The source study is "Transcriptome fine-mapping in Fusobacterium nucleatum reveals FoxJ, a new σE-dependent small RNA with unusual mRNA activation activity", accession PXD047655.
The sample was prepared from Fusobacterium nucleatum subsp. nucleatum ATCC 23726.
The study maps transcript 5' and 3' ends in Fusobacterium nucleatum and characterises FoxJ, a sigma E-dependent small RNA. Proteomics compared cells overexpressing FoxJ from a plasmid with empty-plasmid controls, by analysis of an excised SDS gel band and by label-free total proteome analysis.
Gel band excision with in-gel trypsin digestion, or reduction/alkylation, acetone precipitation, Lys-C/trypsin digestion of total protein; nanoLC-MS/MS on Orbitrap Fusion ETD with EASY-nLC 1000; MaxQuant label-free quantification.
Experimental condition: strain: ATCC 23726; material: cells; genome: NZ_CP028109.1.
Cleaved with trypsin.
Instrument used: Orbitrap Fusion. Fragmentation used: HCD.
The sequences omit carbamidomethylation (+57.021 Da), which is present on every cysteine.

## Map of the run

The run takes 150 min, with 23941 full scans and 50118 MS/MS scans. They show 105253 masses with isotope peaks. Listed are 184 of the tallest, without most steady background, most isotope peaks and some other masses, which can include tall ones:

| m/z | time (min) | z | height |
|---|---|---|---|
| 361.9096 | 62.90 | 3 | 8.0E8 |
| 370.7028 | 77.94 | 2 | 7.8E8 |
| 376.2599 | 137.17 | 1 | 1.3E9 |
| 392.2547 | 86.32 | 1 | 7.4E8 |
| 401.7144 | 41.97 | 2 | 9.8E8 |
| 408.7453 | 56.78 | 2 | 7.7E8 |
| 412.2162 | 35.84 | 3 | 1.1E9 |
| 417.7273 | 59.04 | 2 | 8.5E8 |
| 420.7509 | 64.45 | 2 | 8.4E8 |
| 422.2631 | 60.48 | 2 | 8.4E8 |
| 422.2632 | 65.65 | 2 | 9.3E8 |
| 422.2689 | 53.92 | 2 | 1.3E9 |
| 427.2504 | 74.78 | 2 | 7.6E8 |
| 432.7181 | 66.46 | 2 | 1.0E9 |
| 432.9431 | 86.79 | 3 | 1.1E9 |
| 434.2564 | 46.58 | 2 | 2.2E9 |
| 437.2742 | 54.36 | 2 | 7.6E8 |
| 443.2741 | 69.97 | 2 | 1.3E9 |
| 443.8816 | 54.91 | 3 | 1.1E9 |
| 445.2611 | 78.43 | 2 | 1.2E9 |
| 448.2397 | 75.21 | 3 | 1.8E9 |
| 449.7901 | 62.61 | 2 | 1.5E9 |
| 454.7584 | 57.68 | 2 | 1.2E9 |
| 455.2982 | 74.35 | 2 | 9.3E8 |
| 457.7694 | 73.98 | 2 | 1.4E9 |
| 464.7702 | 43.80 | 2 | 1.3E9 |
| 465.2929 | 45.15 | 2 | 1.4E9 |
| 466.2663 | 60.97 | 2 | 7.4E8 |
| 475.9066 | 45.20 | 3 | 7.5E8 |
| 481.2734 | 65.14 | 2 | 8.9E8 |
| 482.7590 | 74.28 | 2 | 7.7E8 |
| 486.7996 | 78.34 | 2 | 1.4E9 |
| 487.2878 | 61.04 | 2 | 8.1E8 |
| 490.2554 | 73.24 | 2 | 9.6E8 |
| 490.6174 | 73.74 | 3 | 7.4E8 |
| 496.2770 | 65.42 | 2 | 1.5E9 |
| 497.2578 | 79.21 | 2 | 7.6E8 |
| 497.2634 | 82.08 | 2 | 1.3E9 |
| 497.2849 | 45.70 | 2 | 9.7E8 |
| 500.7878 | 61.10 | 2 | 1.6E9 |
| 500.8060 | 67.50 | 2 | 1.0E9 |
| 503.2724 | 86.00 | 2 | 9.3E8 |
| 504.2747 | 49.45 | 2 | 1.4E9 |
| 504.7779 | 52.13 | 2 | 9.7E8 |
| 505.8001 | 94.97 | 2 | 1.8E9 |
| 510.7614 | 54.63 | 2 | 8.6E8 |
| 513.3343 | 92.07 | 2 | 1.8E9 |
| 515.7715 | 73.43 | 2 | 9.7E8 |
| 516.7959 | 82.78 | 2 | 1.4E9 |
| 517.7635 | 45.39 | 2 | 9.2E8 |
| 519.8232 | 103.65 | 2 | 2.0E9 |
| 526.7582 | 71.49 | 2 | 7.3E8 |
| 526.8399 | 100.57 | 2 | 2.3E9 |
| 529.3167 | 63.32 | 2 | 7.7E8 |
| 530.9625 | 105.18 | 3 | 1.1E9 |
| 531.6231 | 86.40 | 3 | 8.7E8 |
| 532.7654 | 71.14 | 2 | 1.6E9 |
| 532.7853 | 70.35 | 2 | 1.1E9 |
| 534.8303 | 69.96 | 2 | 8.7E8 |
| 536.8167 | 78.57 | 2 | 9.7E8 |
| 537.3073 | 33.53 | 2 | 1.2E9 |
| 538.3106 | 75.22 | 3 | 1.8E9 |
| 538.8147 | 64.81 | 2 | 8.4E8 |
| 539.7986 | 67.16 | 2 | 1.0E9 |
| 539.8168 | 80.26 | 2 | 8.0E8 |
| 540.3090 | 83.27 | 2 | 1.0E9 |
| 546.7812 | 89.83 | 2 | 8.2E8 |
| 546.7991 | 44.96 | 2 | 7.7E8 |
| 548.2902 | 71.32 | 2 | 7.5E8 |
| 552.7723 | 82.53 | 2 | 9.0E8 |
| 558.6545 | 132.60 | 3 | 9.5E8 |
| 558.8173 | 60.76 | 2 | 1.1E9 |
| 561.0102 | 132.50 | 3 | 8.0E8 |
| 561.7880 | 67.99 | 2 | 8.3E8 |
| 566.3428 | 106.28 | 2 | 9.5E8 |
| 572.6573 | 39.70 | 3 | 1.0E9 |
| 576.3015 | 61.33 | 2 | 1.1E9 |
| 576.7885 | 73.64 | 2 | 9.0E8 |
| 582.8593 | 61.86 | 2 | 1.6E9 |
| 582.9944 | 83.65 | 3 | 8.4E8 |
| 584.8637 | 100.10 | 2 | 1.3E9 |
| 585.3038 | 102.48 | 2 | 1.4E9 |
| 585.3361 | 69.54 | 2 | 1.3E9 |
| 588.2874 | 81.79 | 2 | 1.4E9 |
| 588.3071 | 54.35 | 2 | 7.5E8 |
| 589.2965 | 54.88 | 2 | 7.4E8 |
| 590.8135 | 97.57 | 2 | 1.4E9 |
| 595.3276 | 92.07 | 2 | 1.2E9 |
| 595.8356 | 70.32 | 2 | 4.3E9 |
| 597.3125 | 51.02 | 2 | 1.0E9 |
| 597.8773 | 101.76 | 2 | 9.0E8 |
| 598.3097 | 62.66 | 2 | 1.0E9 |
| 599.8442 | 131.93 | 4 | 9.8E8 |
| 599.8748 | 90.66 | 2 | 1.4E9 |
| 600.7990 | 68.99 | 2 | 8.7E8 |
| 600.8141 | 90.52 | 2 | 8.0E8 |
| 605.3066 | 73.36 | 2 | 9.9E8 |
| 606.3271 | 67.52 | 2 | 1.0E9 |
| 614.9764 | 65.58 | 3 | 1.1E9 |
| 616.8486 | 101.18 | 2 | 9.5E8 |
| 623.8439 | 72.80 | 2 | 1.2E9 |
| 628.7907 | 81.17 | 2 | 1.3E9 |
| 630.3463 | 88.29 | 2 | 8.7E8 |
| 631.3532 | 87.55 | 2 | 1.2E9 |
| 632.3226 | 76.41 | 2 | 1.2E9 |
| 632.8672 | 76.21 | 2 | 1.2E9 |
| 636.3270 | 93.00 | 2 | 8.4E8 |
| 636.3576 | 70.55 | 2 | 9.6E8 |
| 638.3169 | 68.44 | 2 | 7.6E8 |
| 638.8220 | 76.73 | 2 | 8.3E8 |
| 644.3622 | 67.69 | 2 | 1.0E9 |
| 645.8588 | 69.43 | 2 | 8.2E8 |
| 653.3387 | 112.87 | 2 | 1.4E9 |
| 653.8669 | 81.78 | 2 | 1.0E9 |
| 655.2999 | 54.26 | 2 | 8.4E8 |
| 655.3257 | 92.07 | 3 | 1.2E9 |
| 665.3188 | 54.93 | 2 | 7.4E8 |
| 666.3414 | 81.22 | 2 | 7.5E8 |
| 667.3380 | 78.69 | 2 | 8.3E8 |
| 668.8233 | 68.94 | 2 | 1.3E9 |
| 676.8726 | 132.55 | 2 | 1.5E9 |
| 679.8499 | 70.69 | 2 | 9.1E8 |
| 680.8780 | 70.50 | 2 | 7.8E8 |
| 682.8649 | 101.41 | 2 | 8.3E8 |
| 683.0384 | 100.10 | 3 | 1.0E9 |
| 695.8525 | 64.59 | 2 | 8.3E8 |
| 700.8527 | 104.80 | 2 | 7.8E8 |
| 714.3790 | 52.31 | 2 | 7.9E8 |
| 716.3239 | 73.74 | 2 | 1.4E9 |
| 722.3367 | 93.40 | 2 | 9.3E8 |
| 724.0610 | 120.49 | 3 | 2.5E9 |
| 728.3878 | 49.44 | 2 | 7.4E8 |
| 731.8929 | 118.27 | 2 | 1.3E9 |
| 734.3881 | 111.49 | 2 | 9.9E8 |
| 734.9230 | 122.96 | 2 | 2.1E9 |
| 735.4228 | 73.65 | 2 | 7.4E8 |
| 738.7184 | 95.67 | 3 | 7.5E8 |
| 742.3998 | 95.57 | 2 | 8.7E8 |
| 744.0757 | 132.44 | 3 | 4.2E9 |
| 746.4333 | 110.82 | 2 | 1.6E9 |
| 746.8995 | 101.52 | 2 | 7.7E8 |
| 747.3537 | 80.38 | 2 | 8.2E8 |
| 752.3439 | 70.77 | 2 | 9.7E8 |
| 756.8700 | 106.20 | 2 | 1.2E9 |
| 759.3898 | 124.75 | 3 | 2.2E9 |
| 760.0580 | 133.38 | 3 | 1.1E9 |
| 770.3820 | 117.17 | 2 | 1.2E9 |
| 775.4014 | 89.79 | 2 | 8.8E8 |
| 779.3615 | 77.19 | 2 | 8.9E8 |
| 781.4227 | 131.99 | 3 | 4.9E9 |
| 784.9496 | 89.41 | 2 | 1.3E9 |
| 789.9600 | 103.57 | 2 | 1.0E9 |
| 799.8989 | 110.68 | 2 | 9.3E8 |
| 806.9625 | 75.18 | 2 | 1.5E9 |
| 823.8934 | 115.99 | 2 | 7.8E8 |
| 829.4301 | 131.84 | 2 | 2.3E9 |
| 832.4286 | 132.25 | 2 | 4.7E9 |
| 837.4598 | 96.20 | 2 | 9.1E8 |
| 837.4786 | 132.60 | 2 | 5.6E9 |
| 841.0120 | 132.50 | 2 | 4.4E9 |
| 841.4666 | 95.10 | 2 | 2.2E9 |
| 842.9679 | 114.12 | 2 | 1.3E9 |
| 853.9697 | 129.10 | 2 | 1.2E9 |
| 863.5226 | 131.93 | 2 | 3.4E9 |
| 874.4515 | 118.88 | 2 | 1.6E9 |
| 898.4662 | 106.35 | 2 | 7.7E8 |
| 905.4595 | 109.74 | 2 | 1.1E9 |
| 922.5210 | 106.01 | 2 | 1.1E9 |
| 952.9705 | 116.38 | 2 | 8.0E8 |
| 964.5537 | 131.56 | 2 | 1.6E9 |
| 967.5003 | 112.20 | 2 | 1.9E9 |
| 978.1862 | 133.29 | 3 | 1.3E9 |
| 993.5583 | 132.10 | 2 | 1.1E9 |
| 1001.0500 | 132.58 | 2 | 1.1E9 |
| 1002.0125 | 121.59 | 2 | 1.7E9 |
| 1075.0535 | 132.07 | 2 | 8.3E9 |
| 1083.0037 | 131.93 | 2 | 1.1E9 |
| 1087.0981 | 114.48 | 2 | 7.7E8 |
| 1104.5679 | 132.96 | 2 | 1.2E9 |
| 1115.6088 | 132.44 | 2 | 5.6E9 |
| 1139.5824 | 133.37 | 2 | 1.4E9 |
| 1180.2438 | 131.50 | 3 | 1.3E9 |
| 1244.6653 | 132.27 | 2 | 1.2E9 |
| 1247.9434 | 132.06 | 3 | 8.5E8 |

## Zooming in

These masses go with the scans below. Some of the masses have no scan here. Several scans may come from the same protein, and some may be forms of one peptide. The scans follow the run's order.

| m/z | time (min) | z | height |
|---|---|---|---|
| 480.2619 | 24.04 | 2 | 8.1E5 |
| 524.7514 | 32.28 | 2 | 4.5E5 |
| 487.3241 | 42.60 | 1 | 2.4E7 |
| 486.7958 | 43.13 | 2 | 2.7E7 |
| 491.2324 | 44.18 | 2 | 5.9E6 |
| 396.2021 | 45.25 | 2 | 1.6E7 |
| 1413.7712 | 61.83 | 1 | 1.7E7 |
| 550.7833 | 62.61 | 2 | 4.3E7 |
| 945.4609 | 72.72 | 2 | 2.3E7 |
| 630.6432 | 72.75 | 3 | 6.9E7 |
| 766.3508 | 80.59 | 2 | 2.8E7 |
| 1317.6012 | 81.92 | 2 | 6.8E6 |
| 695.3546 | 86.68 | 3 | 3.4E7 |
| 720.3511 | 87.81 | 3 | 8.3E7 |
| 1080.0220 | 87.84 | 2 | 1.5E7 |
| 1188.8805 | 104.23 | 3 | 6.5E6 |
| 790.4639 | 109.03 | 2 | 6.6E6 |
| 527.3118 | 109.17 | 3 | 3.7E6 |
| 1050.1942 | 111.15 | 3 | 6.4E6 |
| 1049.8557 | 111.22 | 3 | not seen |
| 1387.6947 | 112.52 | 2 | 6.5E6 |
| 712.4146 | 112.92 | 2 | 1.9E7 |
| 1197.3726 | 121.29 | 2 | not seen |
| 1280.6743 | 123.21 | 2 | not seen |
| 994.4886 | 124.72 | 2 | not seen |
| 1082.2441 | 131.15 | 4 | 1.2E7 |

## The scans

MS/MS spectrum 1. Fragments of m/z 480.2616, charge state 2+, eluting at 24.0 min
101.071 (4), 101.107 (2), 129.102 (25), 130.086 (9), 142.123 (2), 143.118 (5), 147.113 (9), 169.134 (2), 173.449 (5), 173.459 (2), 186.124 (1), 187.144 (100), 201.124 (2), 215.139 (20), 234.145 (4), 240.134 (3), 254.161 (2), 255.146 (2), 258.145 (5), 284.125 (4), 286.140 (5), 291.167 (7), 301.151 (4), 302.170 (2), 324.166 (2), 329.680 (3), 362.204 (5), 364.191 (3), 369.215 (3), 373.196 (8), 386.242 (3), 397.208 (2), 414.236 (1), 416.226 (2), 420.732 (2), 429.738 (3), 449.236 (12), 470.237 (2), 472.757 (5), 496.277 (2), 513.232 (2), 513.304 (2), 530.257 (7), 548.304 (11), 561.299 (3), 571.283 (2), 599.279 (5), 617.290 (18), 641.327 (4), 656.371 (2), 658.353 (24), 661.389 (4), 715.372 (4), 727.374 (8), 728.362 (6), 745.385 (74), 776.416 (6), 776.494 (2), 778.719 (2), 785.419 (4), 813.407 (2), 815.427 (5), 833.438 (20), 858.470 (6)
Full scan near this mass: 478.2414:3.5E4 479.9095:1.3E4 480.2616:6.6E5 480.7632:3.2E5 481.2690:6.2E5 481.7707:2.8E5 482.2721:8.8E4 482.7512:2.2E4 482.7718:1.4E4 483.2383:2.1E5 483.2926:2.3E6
ID: TLSPREEK (prob. 0.99)
Peak labels: imm(K) 101.11; y1-18 129.10; y1-17 130.09; y1 147.11; a2 187.14; internal-LS 201.12; b2 215.14; internal-PR 254.16; y2-18 258.15; b3 302.17; y5^2+ 329.68; y6-18^2+ 364.19; y6^2+ 373.20; y7-18^2+ 420.73; y7^2+ 429.74; internal-SPRE 470.24; y4 561.30; y5-17 641.33; y5 658.35; y6-18 727.37; y6-17 728.36; y6 745.39; a7 785.42; b7 813.41; y7 858.47

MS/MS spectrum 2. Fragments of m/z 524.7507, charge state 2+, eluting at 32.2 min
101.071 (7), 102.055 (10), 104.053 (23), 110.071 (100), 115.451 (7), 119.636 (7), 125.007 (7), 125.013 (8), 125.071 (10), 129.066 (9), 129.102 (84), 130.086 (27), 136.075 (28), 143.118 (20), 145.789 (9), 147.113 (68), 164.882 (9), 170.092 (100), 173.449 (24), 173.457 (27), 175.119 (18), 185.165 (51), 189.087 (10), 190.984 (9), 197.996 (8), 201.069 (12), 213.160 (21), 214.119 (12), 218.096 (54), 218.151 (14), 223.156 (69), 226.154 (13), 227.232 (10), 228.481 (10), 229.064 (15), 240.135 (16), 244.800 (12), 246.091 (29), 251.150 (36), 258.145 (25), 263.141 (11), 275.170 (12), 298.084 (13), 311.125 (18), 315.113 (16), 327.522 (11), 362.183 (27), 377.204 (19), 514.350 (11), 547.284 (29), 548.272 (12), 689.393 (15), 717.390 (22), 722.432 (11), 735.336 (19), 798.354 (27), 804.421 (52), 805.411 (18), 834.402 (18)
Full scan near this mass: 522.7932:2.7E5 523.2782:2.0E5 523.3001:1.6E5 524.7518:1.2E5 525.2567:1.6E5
ID: no confident match

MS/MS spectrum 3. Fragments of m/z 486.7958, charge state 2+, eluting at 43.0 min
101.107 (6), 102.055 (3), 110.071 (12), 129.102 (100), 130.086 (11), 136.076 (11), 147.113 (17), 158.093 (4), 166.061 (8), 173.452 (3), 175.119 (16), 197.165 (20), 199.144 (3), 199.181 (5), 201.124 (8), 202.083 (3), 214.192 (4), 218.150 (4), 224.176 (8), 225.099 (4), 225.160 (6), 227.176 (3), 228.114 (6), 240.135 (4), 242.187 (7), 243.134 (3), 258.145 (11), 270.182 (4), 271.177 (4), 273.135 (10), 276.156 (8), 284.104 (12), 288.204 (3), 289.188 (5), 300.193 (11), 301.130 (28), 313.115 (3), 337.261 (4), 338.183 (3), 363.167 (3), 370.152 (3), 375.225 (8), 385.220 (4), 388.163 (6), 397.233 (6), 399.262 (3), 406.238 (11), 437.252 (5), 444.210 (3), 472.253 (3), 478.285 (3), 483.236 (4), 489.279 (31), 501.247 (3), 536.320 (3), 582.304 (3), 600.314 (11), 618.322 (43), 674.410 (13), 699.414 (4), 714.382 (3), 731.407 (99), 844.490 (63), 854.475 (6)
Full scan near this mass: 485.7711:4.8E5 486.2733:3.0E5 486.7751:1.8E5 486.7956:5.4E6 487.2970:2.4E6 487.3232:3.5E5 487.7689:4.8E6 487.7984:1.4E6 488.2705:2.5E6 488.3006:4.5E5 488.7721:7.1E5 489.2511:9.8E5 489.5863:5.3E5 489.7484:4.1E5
ID: KLIESNLR (prob. 0.99)
Peak labels: a1 101.11; imm(E) 102.06; y1-17 158.09; y1 175.12; internal-LI-28 199.18; internal-SN 202.08; a2 214.19; b2-18 224.18; b2-17 225.16; internal-LI 227.18; b2 242.19; internal-IE 243.13; y2-17 271.18; y2 288.20; b3-18 337.26; y3-17 385.22; internal-IESN 444.21; y4-17 472.25; prec-17^2+ 478.29; y4 489.28; y5-18 600.31; y5 618.32; y6-17 714.38; y6 731.41; y7 844.49
Another precursor seems to contribute: YHSLVVEK, charge 2, m/z 487.77; its peaks: y1 147.11; y2 276.16; b2 301.13; y3 375.23; b3 388.16; b4 501.25; y6 674.41

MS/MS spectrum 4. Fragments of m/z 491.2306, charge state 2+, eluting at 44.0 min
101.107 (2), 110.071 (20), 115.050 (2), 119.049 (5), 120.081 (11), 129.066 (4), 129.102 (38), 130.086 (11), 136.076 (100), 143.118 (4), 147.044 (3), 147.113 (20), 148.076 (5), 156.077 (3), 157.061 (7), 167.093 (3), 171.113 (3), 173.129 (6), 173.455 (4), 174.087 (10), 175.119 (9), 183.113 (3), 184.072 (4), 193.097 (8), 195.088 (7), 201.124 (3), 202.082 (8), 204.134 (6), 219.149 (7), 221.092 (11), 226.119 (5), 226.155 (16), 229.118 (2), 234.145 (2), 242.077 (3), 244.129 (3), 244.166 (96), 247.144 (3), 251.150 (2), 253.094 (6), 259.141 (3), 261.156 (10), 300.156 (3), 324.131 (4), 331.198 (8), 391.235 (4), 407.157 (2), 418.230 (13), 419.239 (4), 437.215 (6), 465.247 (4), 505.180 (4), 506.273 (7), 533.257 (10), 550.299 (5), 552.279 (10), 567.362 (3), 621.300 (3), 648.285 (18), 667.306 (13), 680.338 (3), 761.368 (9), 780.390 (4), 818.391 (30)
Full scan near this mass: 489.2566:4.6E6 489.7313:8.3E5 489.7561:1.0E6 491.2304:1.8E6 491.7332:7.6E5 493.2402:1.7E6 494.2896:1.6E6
ID: YGLDDSSPK (prob. 0.99)
Peak labels: imm(K) 101.11; y1-18 129.10; y1-17 130.09; imm(Y) 136.08; internal-GL-28 143.12; y1 147.11; internal-GL 171.11; a2 193.10; internal-LD-28 201.12; b2 221.09; y2-18 226.16; internal-LD 229.12; y2 244.17; y3 331.20; y4 418.23; y5 533.26; y6 648.29; y7 761.37; y8 818.39

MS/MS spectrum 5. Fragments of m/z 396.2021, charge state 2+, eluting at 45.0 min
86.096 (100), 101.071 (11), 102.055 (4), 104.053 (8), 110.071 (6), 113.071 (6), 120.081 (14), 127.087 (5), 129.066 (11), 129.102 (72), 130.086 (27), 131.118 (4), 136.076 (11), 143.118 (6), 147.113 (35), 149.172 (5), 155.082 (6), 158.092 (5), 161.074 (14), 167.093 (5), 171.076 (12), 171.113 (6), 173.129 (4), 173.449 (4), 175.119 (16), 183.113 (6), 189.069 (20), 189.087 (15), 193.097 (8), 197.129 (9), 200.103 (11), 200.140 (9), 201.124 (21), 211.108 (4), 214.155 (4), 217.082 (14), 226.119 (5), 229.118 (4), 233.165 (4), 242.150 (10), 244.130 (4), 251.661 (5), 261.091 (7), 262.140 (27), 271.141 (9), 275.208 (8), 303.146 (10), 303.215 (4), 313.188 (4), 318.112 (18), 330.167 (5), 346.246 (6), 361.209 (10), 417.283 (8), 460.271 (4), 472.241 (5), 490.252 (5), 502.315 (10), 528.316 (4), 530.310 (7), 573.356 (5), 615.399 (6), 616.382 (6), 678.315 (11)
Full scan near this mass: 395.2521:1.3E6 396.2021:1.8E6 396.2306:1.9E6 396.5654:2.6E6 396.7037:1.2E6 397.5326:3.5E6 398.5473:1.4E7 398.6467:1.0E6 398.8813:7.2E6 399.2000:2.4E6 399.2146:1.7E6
ID: LGMEVDK (prob. 0.99)
Peak labels: imm(L/I) 86.10; imm(E) 102.06; imm(M) 104.05; y1-18 129.10; y1-17 130.09; a2 143.12; y1 147.11; b2 171.11; y2-18 244.13; y2 262.14; internal-GME 318.11; y3 361.21; y4-18 472.24; y4 490.25; y6 678.32
Another precursor seems to contribute: TDIQIAQAAKK, charge 3, m/z 396.23; its peaks: b2 217.08; y2 275.21; b3 330.17; y3 346.25; y4 417.28; y6 616.38

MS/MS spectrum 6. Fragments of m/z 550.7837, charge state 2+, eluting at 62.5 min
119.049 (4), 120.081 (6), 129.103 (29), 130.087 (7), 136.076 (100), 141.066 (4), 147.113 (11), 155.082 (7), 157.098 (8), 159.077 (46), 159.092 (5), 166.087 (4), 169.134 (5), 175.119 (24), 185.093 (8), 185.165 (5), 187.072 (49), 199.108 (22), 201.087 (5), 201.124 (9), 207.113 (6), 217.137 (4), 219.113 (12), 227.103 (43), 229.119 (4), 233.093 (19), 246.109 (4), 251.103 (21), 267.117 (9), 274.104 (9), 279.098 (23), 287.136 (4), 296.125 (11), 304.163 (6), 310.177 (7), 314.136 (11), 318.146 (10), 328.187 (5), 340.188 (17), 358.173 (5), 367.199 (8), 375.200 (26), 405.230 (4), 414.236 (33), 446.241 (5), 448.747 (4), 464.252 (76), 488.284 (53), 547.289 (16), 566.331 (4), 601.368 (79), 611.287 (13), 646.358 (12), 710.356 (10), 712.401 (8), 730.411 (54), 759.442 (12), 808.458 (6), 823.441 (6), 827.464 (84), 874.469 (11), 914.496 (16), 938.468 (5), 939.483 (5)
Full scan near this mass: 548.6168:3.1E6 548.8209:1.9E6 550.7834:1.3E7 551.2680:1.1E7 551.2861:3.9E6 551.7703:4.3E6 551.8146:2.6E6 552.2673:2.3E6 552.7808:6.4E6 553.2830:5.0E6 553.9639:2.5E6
ID: DASPEILAER (prob. 0.99)
Peak labels: internal-SP-28 157.10; a2 159.08; y1 175.12; internal-SP 185.09; b2 187.07; internal-PE-28 199.11; internal-AE 201.09; internal-PE 227.10; a3 246.11; b3 274.10; y2-17 287.14; internal-SPE-18 296.13; y2 304.16; internal-SPE 314.14; internal-PEI 340.19; y3-17 358.17; y3 375.20; y7-18^2+ 405.23; y7^2+ 414.24; y8-18^2+ 448.75; y4 488.28; y5 601.37; y6-18 712.40; y6 730.41; y7 827.46; y8 914.50
Another precursor seems to contribute: YDIVM(+15.99)PGYK, charge 2, m/z 551.27; its peaks: y1 147.11; b2 279.10; y2 310.18; y3 367.20; y4 464.25; y5 611.29; y6 710.36; y7 823.44; y8 938.47

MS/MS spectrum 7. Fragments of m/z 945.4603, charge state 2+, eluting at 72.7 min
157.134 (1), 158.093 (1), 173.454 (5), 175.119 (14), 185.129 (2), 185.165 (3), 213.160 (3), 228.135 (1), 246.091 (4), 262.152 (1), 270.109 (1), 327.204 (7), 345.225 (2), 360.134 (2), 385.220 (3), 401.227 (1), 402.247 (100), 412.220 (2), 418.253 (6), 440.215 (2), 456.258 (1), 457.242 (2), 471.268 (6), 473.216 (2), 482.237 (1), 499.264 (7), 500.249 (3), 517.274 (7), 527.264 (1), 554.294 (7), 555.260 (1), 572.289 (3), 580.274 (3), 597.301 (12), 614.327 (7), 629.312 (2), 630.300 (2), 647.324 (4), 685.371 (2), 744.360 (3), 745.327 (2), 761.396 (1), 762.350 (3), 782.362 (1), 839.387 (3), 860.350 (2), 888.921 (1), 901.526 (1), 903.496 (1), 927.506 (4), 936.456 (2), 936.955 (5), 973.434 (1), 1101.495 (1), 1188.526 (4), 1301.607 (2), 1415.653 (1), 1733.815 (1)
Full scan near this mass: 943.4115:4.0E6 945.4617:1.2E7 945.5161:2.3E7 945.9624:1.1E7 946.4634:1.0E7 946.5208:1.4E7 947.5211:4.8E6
ID: IVNMNLSQLDDNDSRR (prob. 0.99)
Peak labels: y1-17 158.09; y1 175.12; a2 185.17; b2 213.16; b3 327.20; internal-NMN 360.13; y3-17 401.23; y3 418.25; internal-NMNL 473.22; b5-17 555.26; b5 572.29; y5-18 629.31; y5-17 630.30; y5 647.32; b6 685.37; y6-17 745.33; y6 762.35; y13^2+ 782.36; y14^2+ 839.39; y7-17 860.35; y15^2+ 888.92; prec-18^2+ 936.46; prec-17^2+ 936.96; y8-17 973.43; y9-17 1101.50; y10-17 1188.53; y11-17 1301.61; y12-17 1415.65

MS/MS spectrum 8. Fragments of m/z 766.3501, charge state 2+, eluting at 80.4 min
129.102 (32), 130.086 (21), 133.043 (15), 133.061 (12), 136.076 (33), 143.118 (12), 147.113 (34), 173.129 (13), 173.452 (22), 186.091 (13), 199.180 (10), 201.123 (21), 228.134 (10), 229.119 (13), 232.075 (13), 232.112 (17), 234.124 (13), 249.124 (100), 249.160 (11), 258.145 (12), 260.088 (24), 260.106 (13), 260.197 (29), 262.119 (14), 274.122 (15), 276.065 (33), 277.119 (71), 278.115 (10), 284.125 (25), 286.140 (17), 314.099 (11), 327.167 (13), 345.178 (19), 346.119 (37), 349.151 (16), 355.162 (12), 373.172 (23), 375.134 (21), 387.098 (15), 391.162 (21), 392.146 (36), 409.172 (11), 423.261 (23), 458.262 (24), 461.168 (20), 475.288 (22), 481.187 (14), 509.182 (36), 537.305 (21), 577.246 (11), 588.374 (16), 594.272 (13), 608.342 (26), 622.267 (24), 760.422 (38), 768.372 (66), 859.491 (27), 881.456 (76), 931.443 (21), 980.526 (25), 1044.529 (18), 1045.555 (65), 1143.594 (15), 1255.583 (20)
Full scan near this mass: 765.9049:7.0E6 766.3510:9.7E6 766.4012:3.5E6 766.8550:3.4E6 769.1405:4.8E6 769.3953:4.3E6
ID: FEDCVICANYIK (prob. 0.99)
Peak labels: y1-18 129.10; y1-17 130.09; imm(C(cam)) 133.04; imm(Y) 136.08; y1 147.11; a2 249.12; y2 260.20; b2 277.12; internal-CAN 346.12; internal-ANY 349.15; internal-DCV 375.13; b3 392.15; y3 423.26; internal-CANY 509.18; y4 537.31; y5 608.34; y6 768.37; y7 881.46; y8 980.53; y10 1255.58

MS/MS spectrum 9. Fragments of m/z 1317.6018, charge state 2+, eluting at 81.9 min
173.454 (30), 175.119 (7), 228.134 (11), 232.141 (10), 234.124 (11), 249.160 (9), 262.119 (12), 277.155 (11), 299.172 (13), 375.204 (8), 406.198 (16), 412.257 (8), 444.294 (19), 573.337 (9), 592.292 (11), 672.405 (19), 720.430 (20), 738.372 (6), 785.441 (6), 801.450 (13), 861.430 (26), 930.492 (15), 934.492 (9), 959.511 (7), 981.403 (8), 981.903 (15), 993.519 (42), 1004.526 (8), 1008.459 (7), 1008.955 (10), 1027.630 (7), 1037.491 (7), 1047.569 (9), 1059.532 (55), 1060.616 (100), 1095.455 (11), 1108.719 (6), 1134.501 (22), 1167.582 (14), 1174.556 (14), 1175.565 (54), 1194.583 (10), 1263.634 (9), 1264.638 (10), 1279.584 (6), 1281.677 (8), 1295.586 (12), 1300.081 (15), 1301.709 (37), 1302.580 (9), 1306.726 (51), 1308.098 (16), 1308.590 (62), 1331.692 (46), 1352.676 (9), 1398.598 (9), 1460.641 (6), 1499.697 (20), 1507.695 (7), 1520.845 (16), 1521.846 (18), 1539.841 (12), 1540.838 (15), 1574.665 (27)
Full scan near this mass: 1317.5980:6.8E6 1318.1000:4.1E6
ID: NFLNEMNRDTSHDEEEVEIVRG at M+1 (prob. 0.99)
Peak labels: y2 232.14; a2 234.12; b2 262.12; b3 375.20; y4 444.29; y5 573.34; y6 672.41; y7 801.45; y8 930.49; b16^2+ 981.40; b16^2+ M+1 981.90; y17^2+ 1008.46; y17^2+ M+1 1008.96; y9 1059.53; b18^2+ 1095.46; b9 1134.50; y10 1174.56; y10 M+1 1175.57; b21^2+ 1279.58; prec-18^2+ 1308.10; prec-17^2+ 1308.59; y13 1499.70; b13 1574.67

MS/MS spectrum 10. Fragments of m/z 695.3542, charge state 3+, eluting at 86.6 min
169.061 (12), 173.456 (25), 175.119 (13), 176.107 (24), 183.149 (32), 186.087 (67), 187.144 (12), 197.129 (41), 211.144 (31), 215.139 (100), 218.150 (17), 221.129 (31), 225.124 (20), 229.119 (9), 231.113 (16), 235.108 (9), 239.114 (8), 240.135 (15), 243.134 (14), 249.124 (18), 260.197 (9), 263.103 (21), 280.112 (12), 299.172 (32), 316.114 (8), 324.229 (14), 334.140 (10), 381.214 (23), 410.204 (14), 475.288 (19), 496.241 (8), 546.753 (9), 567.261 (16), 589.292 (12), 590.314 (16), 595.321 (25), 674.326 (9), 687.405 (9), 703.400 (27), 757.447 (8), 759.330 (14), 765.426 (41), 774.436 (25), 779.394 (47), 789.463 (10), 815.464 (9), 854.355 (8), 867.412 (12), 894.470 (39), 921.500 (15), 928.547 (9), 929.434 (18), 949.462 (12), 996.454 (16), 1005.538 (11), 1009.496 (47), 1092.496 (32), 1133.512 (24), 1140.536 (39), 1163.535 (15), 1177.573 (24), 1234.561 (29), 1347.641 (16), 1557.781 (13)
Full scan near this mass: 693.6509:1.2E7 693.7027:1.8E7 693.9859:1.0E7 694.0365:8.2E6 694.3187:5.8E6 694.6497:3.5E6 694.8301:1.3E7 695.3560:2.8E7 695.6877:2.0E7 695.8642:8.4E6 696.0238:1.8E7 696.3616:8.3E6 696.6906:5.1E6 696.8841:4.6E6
ID: EIGQVPLLTHEEEIDYAK (prob. 0.99)
Peak labels: a2 215.14; y2 218.15; b2-18 225.12; b2 243.13; internal-IGQ 299.17; internal-PLL 324.23; y3 381.21; b4-18 410.20; y4 496.24; y9^2+ 567.26; y11^2+ 674.33; y13^2+ 779.39; y7 867.41; y8 996.45; y9 1133.51; y10 1234.56; y11 1347.64; y13 1557.78
Another precursor seems to contribute: FDAELQADAALVK, charge 2, m/z 695.87; its peaks: b2 263.10; b3 334.14; y7 687.41; y8 815.46; y9 928.55

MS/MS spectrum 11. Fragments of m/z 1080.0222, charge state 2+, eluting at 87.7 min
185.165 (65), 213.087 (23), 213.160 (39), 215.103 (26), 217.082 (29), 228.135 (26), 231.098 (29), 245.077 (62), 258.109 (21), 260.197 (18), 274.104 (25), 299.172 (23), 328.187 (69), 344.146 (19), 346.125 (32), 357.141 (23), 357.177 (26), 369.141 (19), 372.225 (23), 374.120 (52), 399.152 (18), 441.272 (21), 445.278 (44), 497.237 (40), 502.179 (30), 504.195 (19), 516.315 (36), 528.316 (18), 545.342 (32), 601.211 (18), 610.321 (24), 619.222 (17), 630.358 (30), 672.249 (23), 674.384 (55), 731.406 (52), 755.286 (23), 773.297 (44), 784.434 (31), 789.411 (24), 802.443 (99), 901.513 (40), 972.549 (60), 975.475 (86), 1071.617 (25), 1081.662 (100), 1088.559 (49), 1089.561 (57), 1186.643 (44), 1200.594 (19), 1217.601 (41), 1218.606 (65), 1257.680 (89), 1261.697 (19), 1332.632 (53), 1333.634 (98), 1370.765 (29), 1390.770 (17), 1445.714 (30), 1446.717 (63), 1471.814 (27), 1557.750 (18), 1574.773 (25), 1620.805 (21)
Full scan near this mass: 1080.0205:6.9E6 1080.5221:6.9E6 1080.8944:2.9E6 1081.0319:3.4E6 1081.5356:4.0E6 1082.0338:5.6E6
ID: IVDEEQLDELGEDELREK (prob. 0.99)
Peak labels: a2 185.17; b2 213.16; b3 328.19; internal-VDE 344.15; internal-QLD 357.18; internal-DEE 374.12; internal-DEEQ 502.18; y4-17 528.32; y4 545.34; y5 674.38; y6 789.41; y8 975.48; y9 1088.56; y9 M+1 1089.56; y10 1217.60; y11 1332.63; y12 1445.71

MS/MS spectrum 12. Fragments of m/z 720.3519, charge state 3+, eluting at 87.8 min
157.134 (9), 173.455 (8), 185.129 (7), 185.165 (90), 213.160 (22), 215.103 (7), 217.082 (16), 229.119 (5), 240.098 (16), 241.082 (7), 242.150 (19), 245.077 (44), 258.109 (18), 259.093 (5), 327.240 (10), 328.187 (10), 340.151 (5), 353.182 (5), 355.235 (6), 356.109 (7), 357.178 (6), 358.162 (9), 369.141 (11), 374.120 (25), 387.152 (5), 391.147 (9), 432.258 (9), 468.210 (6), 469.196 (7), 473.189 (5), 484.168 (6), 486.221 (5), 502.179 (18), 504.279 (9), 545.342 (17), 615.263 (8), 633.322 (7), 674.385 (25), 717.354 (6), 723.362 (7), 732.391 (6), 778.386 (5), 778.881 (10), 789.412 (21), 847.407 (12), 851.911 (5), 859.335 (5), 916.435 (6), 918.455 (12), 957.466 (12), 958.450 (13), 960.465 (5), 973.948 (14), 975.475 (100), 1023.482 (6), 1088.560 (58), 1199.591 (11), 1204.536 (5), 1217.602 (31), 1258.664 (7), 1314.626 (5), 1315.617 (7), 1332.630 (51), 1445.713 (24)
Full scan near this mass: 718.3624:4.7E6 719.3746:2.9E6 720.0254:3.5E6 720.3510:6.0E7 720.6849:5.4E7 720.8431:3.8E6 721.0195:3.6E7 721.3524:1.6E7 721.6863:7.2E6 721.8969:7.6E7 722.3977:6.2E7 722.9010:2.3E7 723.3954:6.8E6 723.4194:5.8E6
The same neutral mass as scan 11, in a different charge state and at about the same time. Shared peaks include that scan's y4, y5, y6, y8, y9, y10, y11 and y12.
ID: IVDEEQLDELGEDELREK (prob. 0.99)
Peak labels: a2 185.17; b2 213.16; internal-VD 215.10; internal-DE-28 217.08; internal-LD 229.12; internal-EQ-18 240.10; internal-EE-18 241.08; internal-QL 242.15; internal-DE 245.08; internal-EQ 258.11; internal-EE 259.09; b3 328.19; internal-LDE-18 340.15; internal-DEE-18 356.11; internal-QLD 357.18; internal-LDE 358.16; internal-EEQ-18 369.14; internal-DEE 374.12; internal-EEQ 387.15; y3 432.26; internal-VDEE 473.19; internal-EQLD 486.22; internal-DEEQ 502.18; y4 545.34; y5 674.39; y12^2+ 723.36; y13-18^2+ 778.39; y13-17^2+ 778.88; y6 789.41; y14^2+ 851.91; y15^2+ 916.44; y7 918.46; y8-18 957.47; y8-17 958.45; y16^2+ 973.95; y8 975.48; y17^2+ 1023.48; y9 1088.56; y10-18 1199.59; y10 1217.60; y11-18 1314.63; y11 1332.63; y12 1445.71

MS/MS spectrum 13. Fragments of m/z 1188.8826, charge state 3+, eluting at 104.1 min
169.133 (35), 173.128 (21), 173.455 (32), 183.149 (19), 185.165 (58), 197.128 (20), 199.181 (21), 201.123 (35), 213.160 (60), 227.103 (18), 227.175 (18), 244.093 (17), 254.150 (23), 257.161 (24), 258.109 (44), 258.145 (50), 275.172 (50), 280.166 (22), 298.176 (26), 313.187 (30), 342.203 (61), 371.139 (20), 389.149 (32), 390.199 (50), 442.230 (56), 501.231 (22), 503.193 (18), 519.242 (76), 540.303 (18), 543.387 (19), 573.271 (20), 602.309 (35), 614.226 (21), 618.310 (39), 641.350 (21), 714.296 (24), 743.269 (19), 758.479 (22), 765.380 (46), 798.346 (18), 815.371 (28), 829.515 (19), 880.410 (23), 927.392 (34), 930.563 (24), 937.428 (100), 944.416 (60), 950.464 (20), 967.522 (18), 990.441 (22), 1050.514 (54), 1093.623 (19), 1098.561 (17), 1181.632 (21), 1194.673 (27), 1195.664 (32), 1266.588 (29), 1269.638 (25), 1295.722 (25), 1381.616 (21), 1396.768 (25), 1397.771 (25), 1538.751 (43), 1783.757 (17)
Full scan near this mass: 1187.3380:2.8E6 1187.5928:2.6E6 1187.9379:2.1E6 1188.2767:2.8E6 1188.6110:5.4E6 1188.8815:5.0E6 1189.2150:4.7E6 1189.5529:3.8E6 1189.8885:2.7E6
ID: AIQEMNQEPISLETPVGSEEDSELGDFVEDQK at M+1 (prob. 0.99)
Peak labels: internal-PV-28 169.13; internal-IS-28 173.13; internal-PV 197.13; internal-IS 201.12; internal-EP 227.10; internal-DQ 244.09; internal-PVG 254.15; y2-18 257.16; internal-QE 258.11; y2-17 258.15; y2 275.17; internal-PIS-18 280.17; internal-PIS 298.18; b3 313.19; internal-QEM-18 371.14; internal-QEM 389.15; y3 390.20; b4 442.23; y4-18 501.23; internal-QEMN 503.19; y4 519.24; internal-PISLE 540.30; b5 573.27; y5 618.31; internal-PISLET 641.35; y6 765.38; b7-17 798.35; b7 815.37; y7 880.41; b8-17 927.39; y8 937.43; b8 944.42; y18^2+ 990.44; y9 1050.51; y11 1266.59; y12 1381.62; y16 1783.76

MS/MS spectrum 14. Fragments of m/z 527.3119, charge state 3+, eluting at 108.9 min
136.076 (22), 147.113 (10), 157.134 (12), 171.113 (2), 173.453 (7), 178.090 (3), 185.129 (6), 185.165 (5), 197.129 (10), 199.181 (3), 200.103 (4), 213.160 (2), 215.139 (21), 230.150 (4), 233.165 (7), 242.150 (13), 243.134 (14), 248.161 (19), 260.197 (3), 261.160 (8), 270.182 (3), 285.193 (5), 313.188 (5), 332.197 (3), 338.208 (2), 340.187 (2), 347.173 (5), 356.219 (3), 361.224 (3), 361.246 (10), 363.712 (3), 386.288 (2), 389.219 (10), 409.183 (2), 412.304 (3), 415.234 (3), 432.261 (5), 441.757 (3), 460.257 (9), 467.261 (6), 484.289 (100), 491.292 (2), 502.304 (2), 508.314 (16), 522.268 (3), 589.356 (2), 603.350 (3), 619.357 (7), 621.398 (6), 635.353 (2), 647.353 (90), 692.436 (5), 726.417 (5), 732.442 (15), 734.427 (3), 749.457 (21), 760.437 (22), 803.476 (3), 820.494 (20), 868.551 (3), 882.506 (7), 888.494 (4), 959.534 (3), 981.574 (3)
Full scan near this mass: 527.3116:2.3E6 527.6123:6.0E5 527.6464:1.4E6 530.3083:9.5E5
ID: RVLDYIAGAIFITK (prob. 0.99)
Peak labels: imm(Y) 136.08; y1 147.11; internal-IA-28 157.13; internal-IA 185.13; internal-VL-28 185.17; internal-IT-18 197.13; internal-AGA 200.10; internal-VL 213.16; internal-IT 215.14; y2-18 230.15; internal-IF-28 233.17; internal-IAG 242.15; y2 248.16; internal-IF 261.16; internal-IAGA 313.19; internal-AIF 332.20; y6-17^2+ 338.21; y3 361.25; internal-GAIF 389.22; b4-17 467.26; b4 484.29; y4-17 491.29; y4 508.31; a5 619.36; y5 621.40; b5 647.35; y6 692.44; a6 732.44; y7 749.46; b6 760.44; y8 820.49; b8 888.49; b9 959.53

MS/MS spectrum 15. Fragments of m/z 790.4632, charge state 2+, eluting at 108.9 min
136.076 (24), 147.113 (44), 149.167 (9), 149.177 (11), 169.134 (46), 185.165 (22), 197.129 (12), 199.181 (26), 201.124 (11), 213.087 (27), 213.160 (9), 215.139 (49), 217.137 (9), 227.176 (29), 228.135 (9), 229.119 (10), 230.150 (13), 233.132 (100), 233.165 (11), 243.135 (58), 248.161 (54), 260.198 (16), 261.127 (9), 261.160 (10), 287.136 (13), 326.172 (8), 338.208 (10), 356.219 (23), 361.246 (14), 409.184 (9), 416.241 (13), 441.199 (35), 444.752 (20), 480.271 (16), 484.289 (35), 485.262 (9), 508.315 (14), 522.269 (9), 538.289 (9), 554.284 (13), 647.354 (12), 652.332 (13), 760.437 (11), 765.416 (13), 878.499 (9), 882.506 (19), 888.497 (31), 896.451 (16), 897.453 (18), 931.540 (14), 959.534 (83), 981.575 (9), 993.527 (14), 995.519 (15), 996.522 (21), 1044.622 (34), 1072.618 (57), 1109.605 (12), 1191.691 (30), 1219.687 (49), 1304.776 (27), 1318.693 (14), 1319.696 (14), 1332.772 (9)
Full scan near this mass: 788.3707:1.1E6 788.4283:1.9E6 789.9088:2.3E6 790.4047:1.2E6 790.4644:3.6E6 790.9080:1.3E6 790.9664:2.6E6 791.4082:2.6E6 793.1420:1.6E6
Same neutral mass as scan 14, in a different charge state and at about the same time. Shared peaks include scan 14's b5, b6, b8, b9, y1, y2, y3 and y4.
ID: RVLDYIAGAIFITK (prob. 0.99)
Peak labels: imm(Y) 136.08; y1 147.11; y2-18 230.15; y2 248.16; y3 361.25; b7^2+ 416.24; b8^2+ 444.75; b9^2+ 480.27; b4 484.29; y4 508.32; b5 647.35; b6 760.44; b8 888.50; a9 931.54; b9 959.53; a10 1044.62; b10 1072.62; a11 1191.69; b11 1219.69; a12 1304.78; b12 1332.77
Another precursor seems to contribute: M(+15.99)IPDIDILNYDIK, charge 2, m/z 789.91; its peaks: y2 260.20; b2 261.13; y4 538.29; y5 652.33; y6 765.42; y7 878.50; y8 993.53; y11 1318.69

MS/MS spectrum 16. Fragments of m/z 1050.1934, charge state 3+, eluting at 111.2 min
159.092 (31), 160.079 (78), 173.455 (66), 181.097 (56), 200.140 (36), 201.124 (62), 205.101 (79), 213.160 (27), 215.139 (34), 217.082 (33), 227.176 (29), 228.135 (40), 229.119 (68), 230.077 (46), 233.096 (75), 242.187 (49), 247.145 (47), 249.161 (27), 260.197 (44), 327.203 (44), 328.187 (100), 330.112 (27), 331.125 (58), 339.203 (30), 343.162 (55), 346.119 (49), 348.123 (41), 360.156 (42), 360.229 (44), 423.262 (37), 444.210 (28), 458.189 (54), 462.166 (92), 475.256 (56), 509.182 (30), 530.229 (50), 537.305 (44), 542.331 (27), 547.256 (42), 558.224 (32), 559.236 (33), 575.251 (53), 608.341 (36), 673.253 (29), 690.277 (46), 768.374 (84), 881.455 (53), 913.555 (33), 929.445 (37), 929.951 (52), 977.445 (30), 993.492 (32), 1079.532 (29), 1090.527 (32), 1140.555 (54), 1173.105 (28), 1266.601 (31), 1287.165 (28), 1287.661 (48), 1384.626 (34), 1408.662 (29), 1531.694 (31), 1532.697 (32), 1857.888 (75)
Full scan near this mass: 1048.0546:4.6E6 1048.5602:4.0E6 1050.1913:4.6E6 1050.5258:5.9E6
ID: MTDNIDIVFLKPTKFEDCVICANYIK at M+1 (prob. 0.99)
Peak labels: a2 205.10; b2 233.10; y2-18 242.19; y2 260.20; internal-KPT 327.20; internal-DIV 328.19; b3-18 330.11; internal-TDN 331.13; internal-DNI 343.16; internal-CAN 346.12; b3 348.12; internal-IVF 360.23; y3 423.26; internal-TDNI 444.21; internal-DNID 458.19; b4 462.17; internal-DIVF 475.26; internal-CANY 509.18; y4 537.31; a5 547.26; b5-17 558.22; b5 575.25; y5 608.34; b6-17 673.25; b6 690.28; y6 768.37; y7 881.46; y15^2+ 929.45; y15^2+ M+1 929.95; y16^2+ 993.49; y9 1140.56; y19^2+ 1173.11; y21^2+ 1287.17; y21^2+ M+1 1287.66; y11 1384.63; y12 1531.69; y12 M+1 1532.70; y15 1857.89

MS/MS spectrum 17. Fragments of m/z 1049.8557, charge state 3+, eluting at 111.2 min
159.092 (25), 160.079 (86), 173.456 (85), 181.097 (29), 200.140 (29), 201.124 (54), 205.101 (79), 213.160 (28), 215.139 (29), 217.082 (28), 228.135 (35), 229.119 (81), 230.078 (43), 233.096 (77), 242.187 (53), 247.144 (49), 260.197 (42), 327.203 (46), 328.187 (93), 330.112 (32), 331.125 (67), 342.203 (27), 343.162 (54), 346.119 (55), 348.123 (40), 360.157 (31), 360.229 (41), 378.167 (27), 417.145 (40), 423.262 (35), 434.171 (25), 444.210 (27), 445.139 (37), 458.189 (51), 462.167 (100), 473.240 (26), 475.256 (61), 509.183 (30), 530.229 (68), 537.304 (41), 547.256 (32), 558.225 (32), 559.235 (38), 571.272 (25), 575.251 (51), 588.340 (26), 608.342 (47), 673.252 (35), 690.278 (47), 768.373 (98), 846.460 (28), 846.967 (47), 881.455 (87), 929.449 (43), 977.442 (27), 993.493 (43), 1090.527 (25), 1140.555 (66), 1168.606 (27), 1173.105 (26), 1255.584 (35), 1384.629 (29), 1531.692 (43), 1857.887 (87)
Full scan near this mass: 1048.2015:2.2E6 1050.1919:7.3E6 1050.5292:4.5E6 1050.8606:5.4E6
Relative to scan 8, the neutral mass is about 1615.86 Da heavier. Recurring here: that scan's y2, y3, y4, y5, y6, y7 and y10.
ID: MTDNIDIVFLKPTKFEDCVICANYIK (prob. 0.99)
Peak labels: internal-NI-28 200.14; internal-ID-28 201.12; a2 205.10; internal-IV 213.16; internal-TD 217.08; internal-NI 228.14; internal-ID 229.12; internal-DN 230.08; b2 233.10; y2-18 242.19; internal-VF 247.14; y2 260.20; internal-KPT 327.20; internal-DIV 328.19; b3-18 330.11; internal-TDN 331.13; internal-IDI 342.20; internal-DNI 343.16; internal-CAN 346.12; b3 348.12; internal-IVF 360.23; y3 423.26; a4 434.17; internal-TDNI 444.21; b4-17 445.14; internal-DNID 458.19; b4 462.17; internal-DIVF 475.26; internal-CANY 509.18; y4 537.30; a5 547.26; b5-17 558.23; b5 575.25; y5 608.34; b6-17 673.25; b6 690.28; y6 768.37; y7 881.46; y15^2+ 929.45; y16^2+ 993.49; y9 1140.56; y19^2+ 1173.11; y10 1255.58; y11 1384.63; y12 1531.69; y15 1857.89

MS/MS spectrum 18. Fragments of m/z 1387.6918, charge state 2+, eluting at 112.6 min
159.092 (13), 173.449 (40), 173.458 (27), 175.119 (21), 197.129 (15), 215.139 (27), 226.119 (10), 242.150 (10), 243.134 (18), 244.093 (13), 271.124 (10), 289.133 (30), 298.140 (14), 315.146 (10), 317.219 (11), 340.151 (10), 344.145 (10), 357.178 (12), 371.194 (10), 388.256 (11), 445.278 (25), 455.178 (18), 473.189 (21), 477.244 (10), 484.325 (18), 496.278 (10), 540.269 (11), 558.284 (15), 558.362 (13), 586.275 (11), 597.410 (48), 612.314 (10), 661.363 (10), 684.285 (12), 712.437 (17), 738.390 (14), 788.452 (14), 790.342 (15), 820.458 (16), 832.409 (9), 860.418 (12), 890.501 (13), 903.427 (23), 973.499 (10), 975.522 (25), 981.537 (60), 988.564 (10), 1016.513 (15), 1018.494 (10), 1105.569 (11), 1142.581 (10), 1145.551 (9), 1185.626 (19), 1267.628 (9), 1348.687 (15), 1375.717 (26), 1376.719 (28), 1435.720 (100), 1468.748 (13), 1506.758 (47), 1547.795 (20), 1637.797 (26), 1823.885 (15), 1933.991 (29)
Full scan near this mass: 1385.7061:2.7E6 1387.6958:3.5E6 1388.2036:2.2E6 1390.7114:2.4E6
ID: no peptide assigned

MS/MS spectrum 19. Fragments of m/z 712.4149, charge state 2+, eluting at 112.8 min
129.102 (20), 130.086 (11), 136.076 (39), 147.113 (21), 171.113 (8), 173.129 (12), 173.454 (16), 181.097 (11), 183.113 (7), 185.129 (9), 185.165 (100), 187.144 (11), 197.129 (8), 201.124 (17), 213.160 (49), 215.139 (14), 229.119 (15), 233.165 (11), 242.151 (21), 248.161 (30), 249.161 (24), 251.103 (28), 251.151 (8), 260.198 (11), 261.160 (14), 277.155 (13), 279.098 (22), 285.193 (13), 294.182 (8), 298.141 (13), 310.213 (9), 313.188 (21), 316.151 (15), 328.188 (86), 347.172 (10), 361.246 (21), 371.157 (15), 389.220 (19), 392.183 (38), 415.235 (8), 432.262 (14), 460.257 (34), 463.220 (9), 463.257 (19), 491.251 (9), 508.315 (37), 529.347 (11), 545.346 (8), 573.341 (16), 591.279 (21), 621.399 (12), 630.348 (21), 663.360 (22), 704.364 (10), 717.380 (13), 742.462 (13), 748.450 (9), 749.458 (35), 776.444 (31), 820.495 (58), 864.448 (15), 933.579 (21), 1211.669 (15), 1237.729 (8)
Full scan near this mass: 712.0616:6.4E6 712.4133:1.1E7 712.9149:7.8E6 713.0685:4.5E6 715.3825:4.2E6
Relative to scan 15, this peptide measures about 156.10 Da lighter. Recurring here: scan 15's y1, y2, y3 and y4. Moved by the same mass: scan 15's b4 to 328.19 (b3 here), b5 to 491.25 (b4 here).
ID: VLDYIAGAIFITK (prob. 0.99)
Peak labels: y1-18 129.10; y1-17 130.09; imm(Y) 136.08; y1 147.11; internal-IA 185.13; a2 185.17; internal-IT-28 187.14; internal-IT-18 197.13; internal-LD-28 201.12; b2 213.16; internal-IT 215.14; internal-LD 229.12; internal-IF-28 233.17; internal-IAG 242.15; y2 248.16; internal-YI-28 249.16; internal-DY-28 251.10; internal-IF 261.16; internal-YI 277.16; internal-DY 279.10; internal-IAGA 313.19; b3 328.19; y3 361.25; internal-GAIF 389.22; internal-LDY 392.18; internal-DYIA 463.22; a4 463.26; b4 491.25; y4 508.32; y5 621.40; y7 749.46; y8 820.50; y9 933.58; y11 1211.67
Another precursor seems to contribute: HLAQGVGIPTLAIFSPSADLK, charge 3, m/z 712.40; its peaks: b2 251.15; y2 260.20; y6 630.35; b7 663.36; y7 717.38; b8 776.44; y8 864.45

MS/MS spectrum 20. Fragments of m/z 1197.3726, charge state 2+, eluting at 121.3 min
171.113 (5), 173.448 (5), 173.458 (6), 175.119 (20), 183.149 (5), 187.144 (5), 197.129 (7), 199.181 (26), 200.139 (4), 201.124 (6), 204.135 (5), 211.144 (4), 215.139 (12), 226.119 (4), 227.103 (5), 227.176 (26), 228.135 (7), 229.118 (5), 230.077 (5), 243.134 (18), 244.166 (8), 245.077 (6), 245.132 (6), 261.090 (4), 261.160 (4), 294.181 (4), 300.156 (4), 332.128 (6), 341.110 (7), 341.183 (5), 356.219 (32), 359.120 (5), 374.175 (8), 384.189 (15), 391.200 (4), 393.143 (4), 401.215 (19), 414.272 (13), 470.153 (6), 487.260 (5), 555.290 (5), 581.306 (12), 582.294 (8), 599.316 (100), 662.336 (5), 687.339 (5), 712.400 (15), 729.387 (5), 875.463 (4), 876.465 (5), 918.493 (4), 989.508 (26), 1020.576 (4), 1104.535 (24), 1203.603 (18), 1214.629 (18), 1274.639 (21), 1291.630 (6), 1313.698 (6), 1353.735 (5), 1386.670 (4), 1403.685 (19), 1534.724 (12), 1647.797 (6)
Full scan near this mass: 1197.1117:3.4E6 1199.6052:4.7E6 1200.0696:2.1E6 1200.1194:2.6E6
ID: no reliable match

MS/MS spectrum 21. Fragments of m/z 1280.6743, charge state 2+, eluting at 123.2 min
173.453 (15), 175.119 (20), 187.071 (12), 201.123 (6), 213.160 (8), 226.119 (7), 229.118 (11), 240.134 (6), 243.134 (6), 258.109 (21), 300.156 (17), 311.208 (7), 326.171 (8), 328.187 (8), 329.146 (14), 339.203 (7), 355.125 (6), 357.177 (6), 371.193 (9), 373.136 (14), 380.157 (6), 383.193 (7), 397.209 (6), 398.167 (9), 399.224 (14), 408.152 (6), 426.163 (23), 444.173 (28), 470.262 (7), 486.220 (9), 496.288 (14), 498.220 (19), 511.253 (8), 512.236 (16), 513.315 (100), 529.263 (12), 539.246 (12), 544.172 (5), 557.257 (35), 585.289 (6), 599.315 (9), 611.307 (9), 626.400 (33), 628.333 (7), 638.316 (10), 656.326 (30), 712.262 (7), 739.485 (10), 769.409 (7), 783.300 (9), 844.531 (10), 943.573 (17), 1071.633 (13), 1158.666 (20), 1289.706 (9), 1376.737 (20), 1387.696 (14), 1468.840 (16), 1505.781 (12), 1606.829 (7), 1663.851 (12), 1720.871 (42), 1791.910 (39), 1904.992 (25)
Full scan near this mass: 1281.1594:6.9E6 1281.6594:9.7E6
ID: no peptide assigned
Some peaks fit a peptide that may have been co-isolated: AGEADLVIAGGTESMSGAGFILPGAIR, charge 2, m/z 1280.66; its peaks: y1 175.12; b3 258.11; b4 329.15; b5 444.17; y5 513.32; b6 557.26; y6 626.40; b7 656.33; y7 739.49; b8 769.41; y9 943.57; y11 1071.63; y12 1158.67; y13 1289.71; y14 1376.74; y15 1505.78; y16 1606.83; y17 1663.85; y18 1720.87; y19 1791.91; y20 1904.99

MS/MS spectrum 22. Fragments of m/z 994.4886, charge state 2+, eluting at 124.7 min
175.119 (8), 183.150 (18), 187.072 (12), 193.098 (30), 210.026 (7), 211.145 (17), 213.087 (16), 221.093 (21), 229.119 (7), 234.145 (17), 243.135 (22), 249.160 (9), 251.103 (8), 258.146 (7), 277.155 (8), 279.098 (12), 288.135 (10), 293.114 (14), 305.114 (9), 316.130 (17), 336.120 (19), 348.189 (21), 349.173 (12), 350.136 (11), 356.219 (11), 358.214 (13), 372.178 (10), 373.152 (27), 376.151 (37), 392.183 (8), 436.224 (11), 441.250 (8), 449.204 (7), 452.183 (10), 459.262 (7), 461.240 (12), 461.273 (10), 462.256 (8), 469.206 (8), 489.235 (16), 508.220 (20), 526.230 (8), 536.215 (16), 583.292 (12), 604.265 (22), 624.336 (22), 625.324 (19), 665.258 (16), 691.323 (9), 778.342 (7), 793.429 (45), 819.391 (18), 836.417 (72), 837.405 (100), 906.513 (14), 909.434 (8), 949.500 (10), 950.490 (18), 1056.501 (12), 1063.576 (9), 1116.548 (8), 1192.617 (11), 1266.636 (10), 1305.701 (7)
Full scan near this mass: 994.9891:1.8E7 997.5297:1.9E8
ID: unassigned

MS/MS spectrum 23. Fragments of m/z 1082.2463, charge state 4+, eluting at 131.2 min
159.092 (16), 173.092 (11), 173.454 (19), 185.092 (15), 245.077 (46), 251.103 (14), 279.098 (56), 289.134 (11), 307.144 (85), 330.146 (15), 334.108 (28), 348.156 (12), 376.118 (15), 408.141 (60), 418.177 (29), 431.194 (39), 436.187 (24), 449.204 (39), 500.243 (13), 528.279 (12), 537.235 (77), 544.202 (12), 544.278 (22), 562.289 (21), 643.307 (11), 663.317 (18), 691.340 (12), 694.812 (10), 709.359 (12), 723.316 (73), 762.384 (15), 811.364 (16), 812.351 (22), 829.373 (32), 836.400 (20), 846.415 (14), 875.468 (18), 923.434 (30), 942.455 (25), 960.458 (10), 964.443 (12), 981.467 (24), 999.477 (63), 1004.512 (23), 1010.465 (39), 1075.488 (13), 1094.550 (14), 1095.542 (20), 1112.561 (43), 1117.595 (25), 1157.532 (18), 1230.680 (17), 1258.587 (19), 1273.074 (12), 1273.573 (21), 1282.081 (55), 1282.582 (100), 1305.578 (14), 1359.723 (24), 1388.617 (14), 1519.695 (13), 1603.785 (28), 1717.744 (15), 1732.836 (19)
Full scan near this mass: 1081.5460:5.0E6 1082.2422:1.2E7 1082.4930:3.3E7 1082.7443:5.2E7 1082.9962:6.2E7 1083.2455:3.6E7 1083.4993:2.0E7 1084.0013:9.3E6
ID: unknown

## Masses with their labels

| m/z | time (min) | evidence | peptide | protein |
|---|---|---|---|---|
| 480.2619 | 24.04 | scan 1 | TLSPREEK | rpoD |
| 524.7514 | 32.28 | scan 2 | unknown | - |
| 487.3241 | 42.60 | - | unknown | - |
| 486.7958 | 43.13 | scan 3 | KLIESNLR | rpoD |
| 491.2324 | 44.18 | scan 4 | YGLDDSSPK | rpoD |
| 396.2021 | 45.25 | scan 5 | LGMEVDK | rpoD |
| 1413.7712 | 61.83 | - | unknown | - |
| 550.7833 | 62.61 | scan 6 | DASPEILAER | rpoD |
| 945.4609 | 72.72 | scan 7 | IVNMNLSQLDDNDSRR | Cell division protein SepF (D5RA54) |
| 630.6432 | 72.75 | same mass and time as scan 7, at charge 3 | IVNMNLSQLDDNDSRR | Cell division protein SepF (D5RA54) |
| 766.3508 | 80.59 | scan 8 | FEDCVICANYIK | Cell division protein SepF (D5RA54) |
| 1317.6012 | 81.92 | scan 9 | NFLNEMNRDTSHDEEEVEIVRG at M+1 | Cell division protein SepF (D5RA54) |
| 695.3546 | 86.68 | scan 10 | EIGQVPLLTHEEEIDYAK | rpoD |
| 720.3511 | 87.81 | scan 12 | IVDEEQLDELGEDELREK | rpoD |
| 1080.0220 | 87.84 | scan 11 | IVDEEQLDELGEDELREK | rpoD |
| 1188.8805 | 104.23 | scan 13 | AIQEMNQEPISLETPVGSEEDSELGDFVEDQK at M+1 | rpoD |
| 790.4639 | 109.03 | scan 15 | RVLDYIAGAIFITK | Cell division protein SepF (D5RA54) |
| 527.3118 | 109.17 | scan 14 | RVLDYIAGAIFITK | Cell division protein SepF (D5RA54) |
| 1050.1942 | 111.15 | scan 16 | MTDNIDIVFLKPTKFEDCVICANYIK at M+1 | Cell division protein SepF (D5RA54) |
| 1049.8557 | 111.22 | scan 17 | MTDNIDIVFLKPTKFEDCVICANYIK | Cell division protein SepF (D5RA54) |
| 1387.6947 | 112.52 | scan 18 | unknown | - |
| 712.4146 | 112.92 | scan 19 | VLDYIAGAIFITK | Cell division protein SepF (D5RA54) |
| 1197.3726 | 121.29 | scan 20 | unknown | - |
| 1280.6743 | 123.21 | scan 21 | unknown | - |
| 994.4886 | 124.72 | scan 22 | unknown | - |
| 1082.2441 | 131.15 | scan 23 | unknown | - |

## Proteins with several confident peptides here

- Scans 1, 3, 4, 5, 6, 10, 11, 12 and 13: 8 peptides of RNA polymerase sigma factor SigA (rpoD, D5RBS4). These scans cover residues 55-72, 154-171, 183-190, 282-298, 301-332, 355-362 and 368-376 of its 418 residues.
- Scans 7, 8, 9, 14, 15, 16, 17 and 19: 6 peptides of Cell division protein SepF (HMPREF0397_0089, D5RA54). These scans cover residues 1-26, 30-58 and 77-98 of its 98 residues.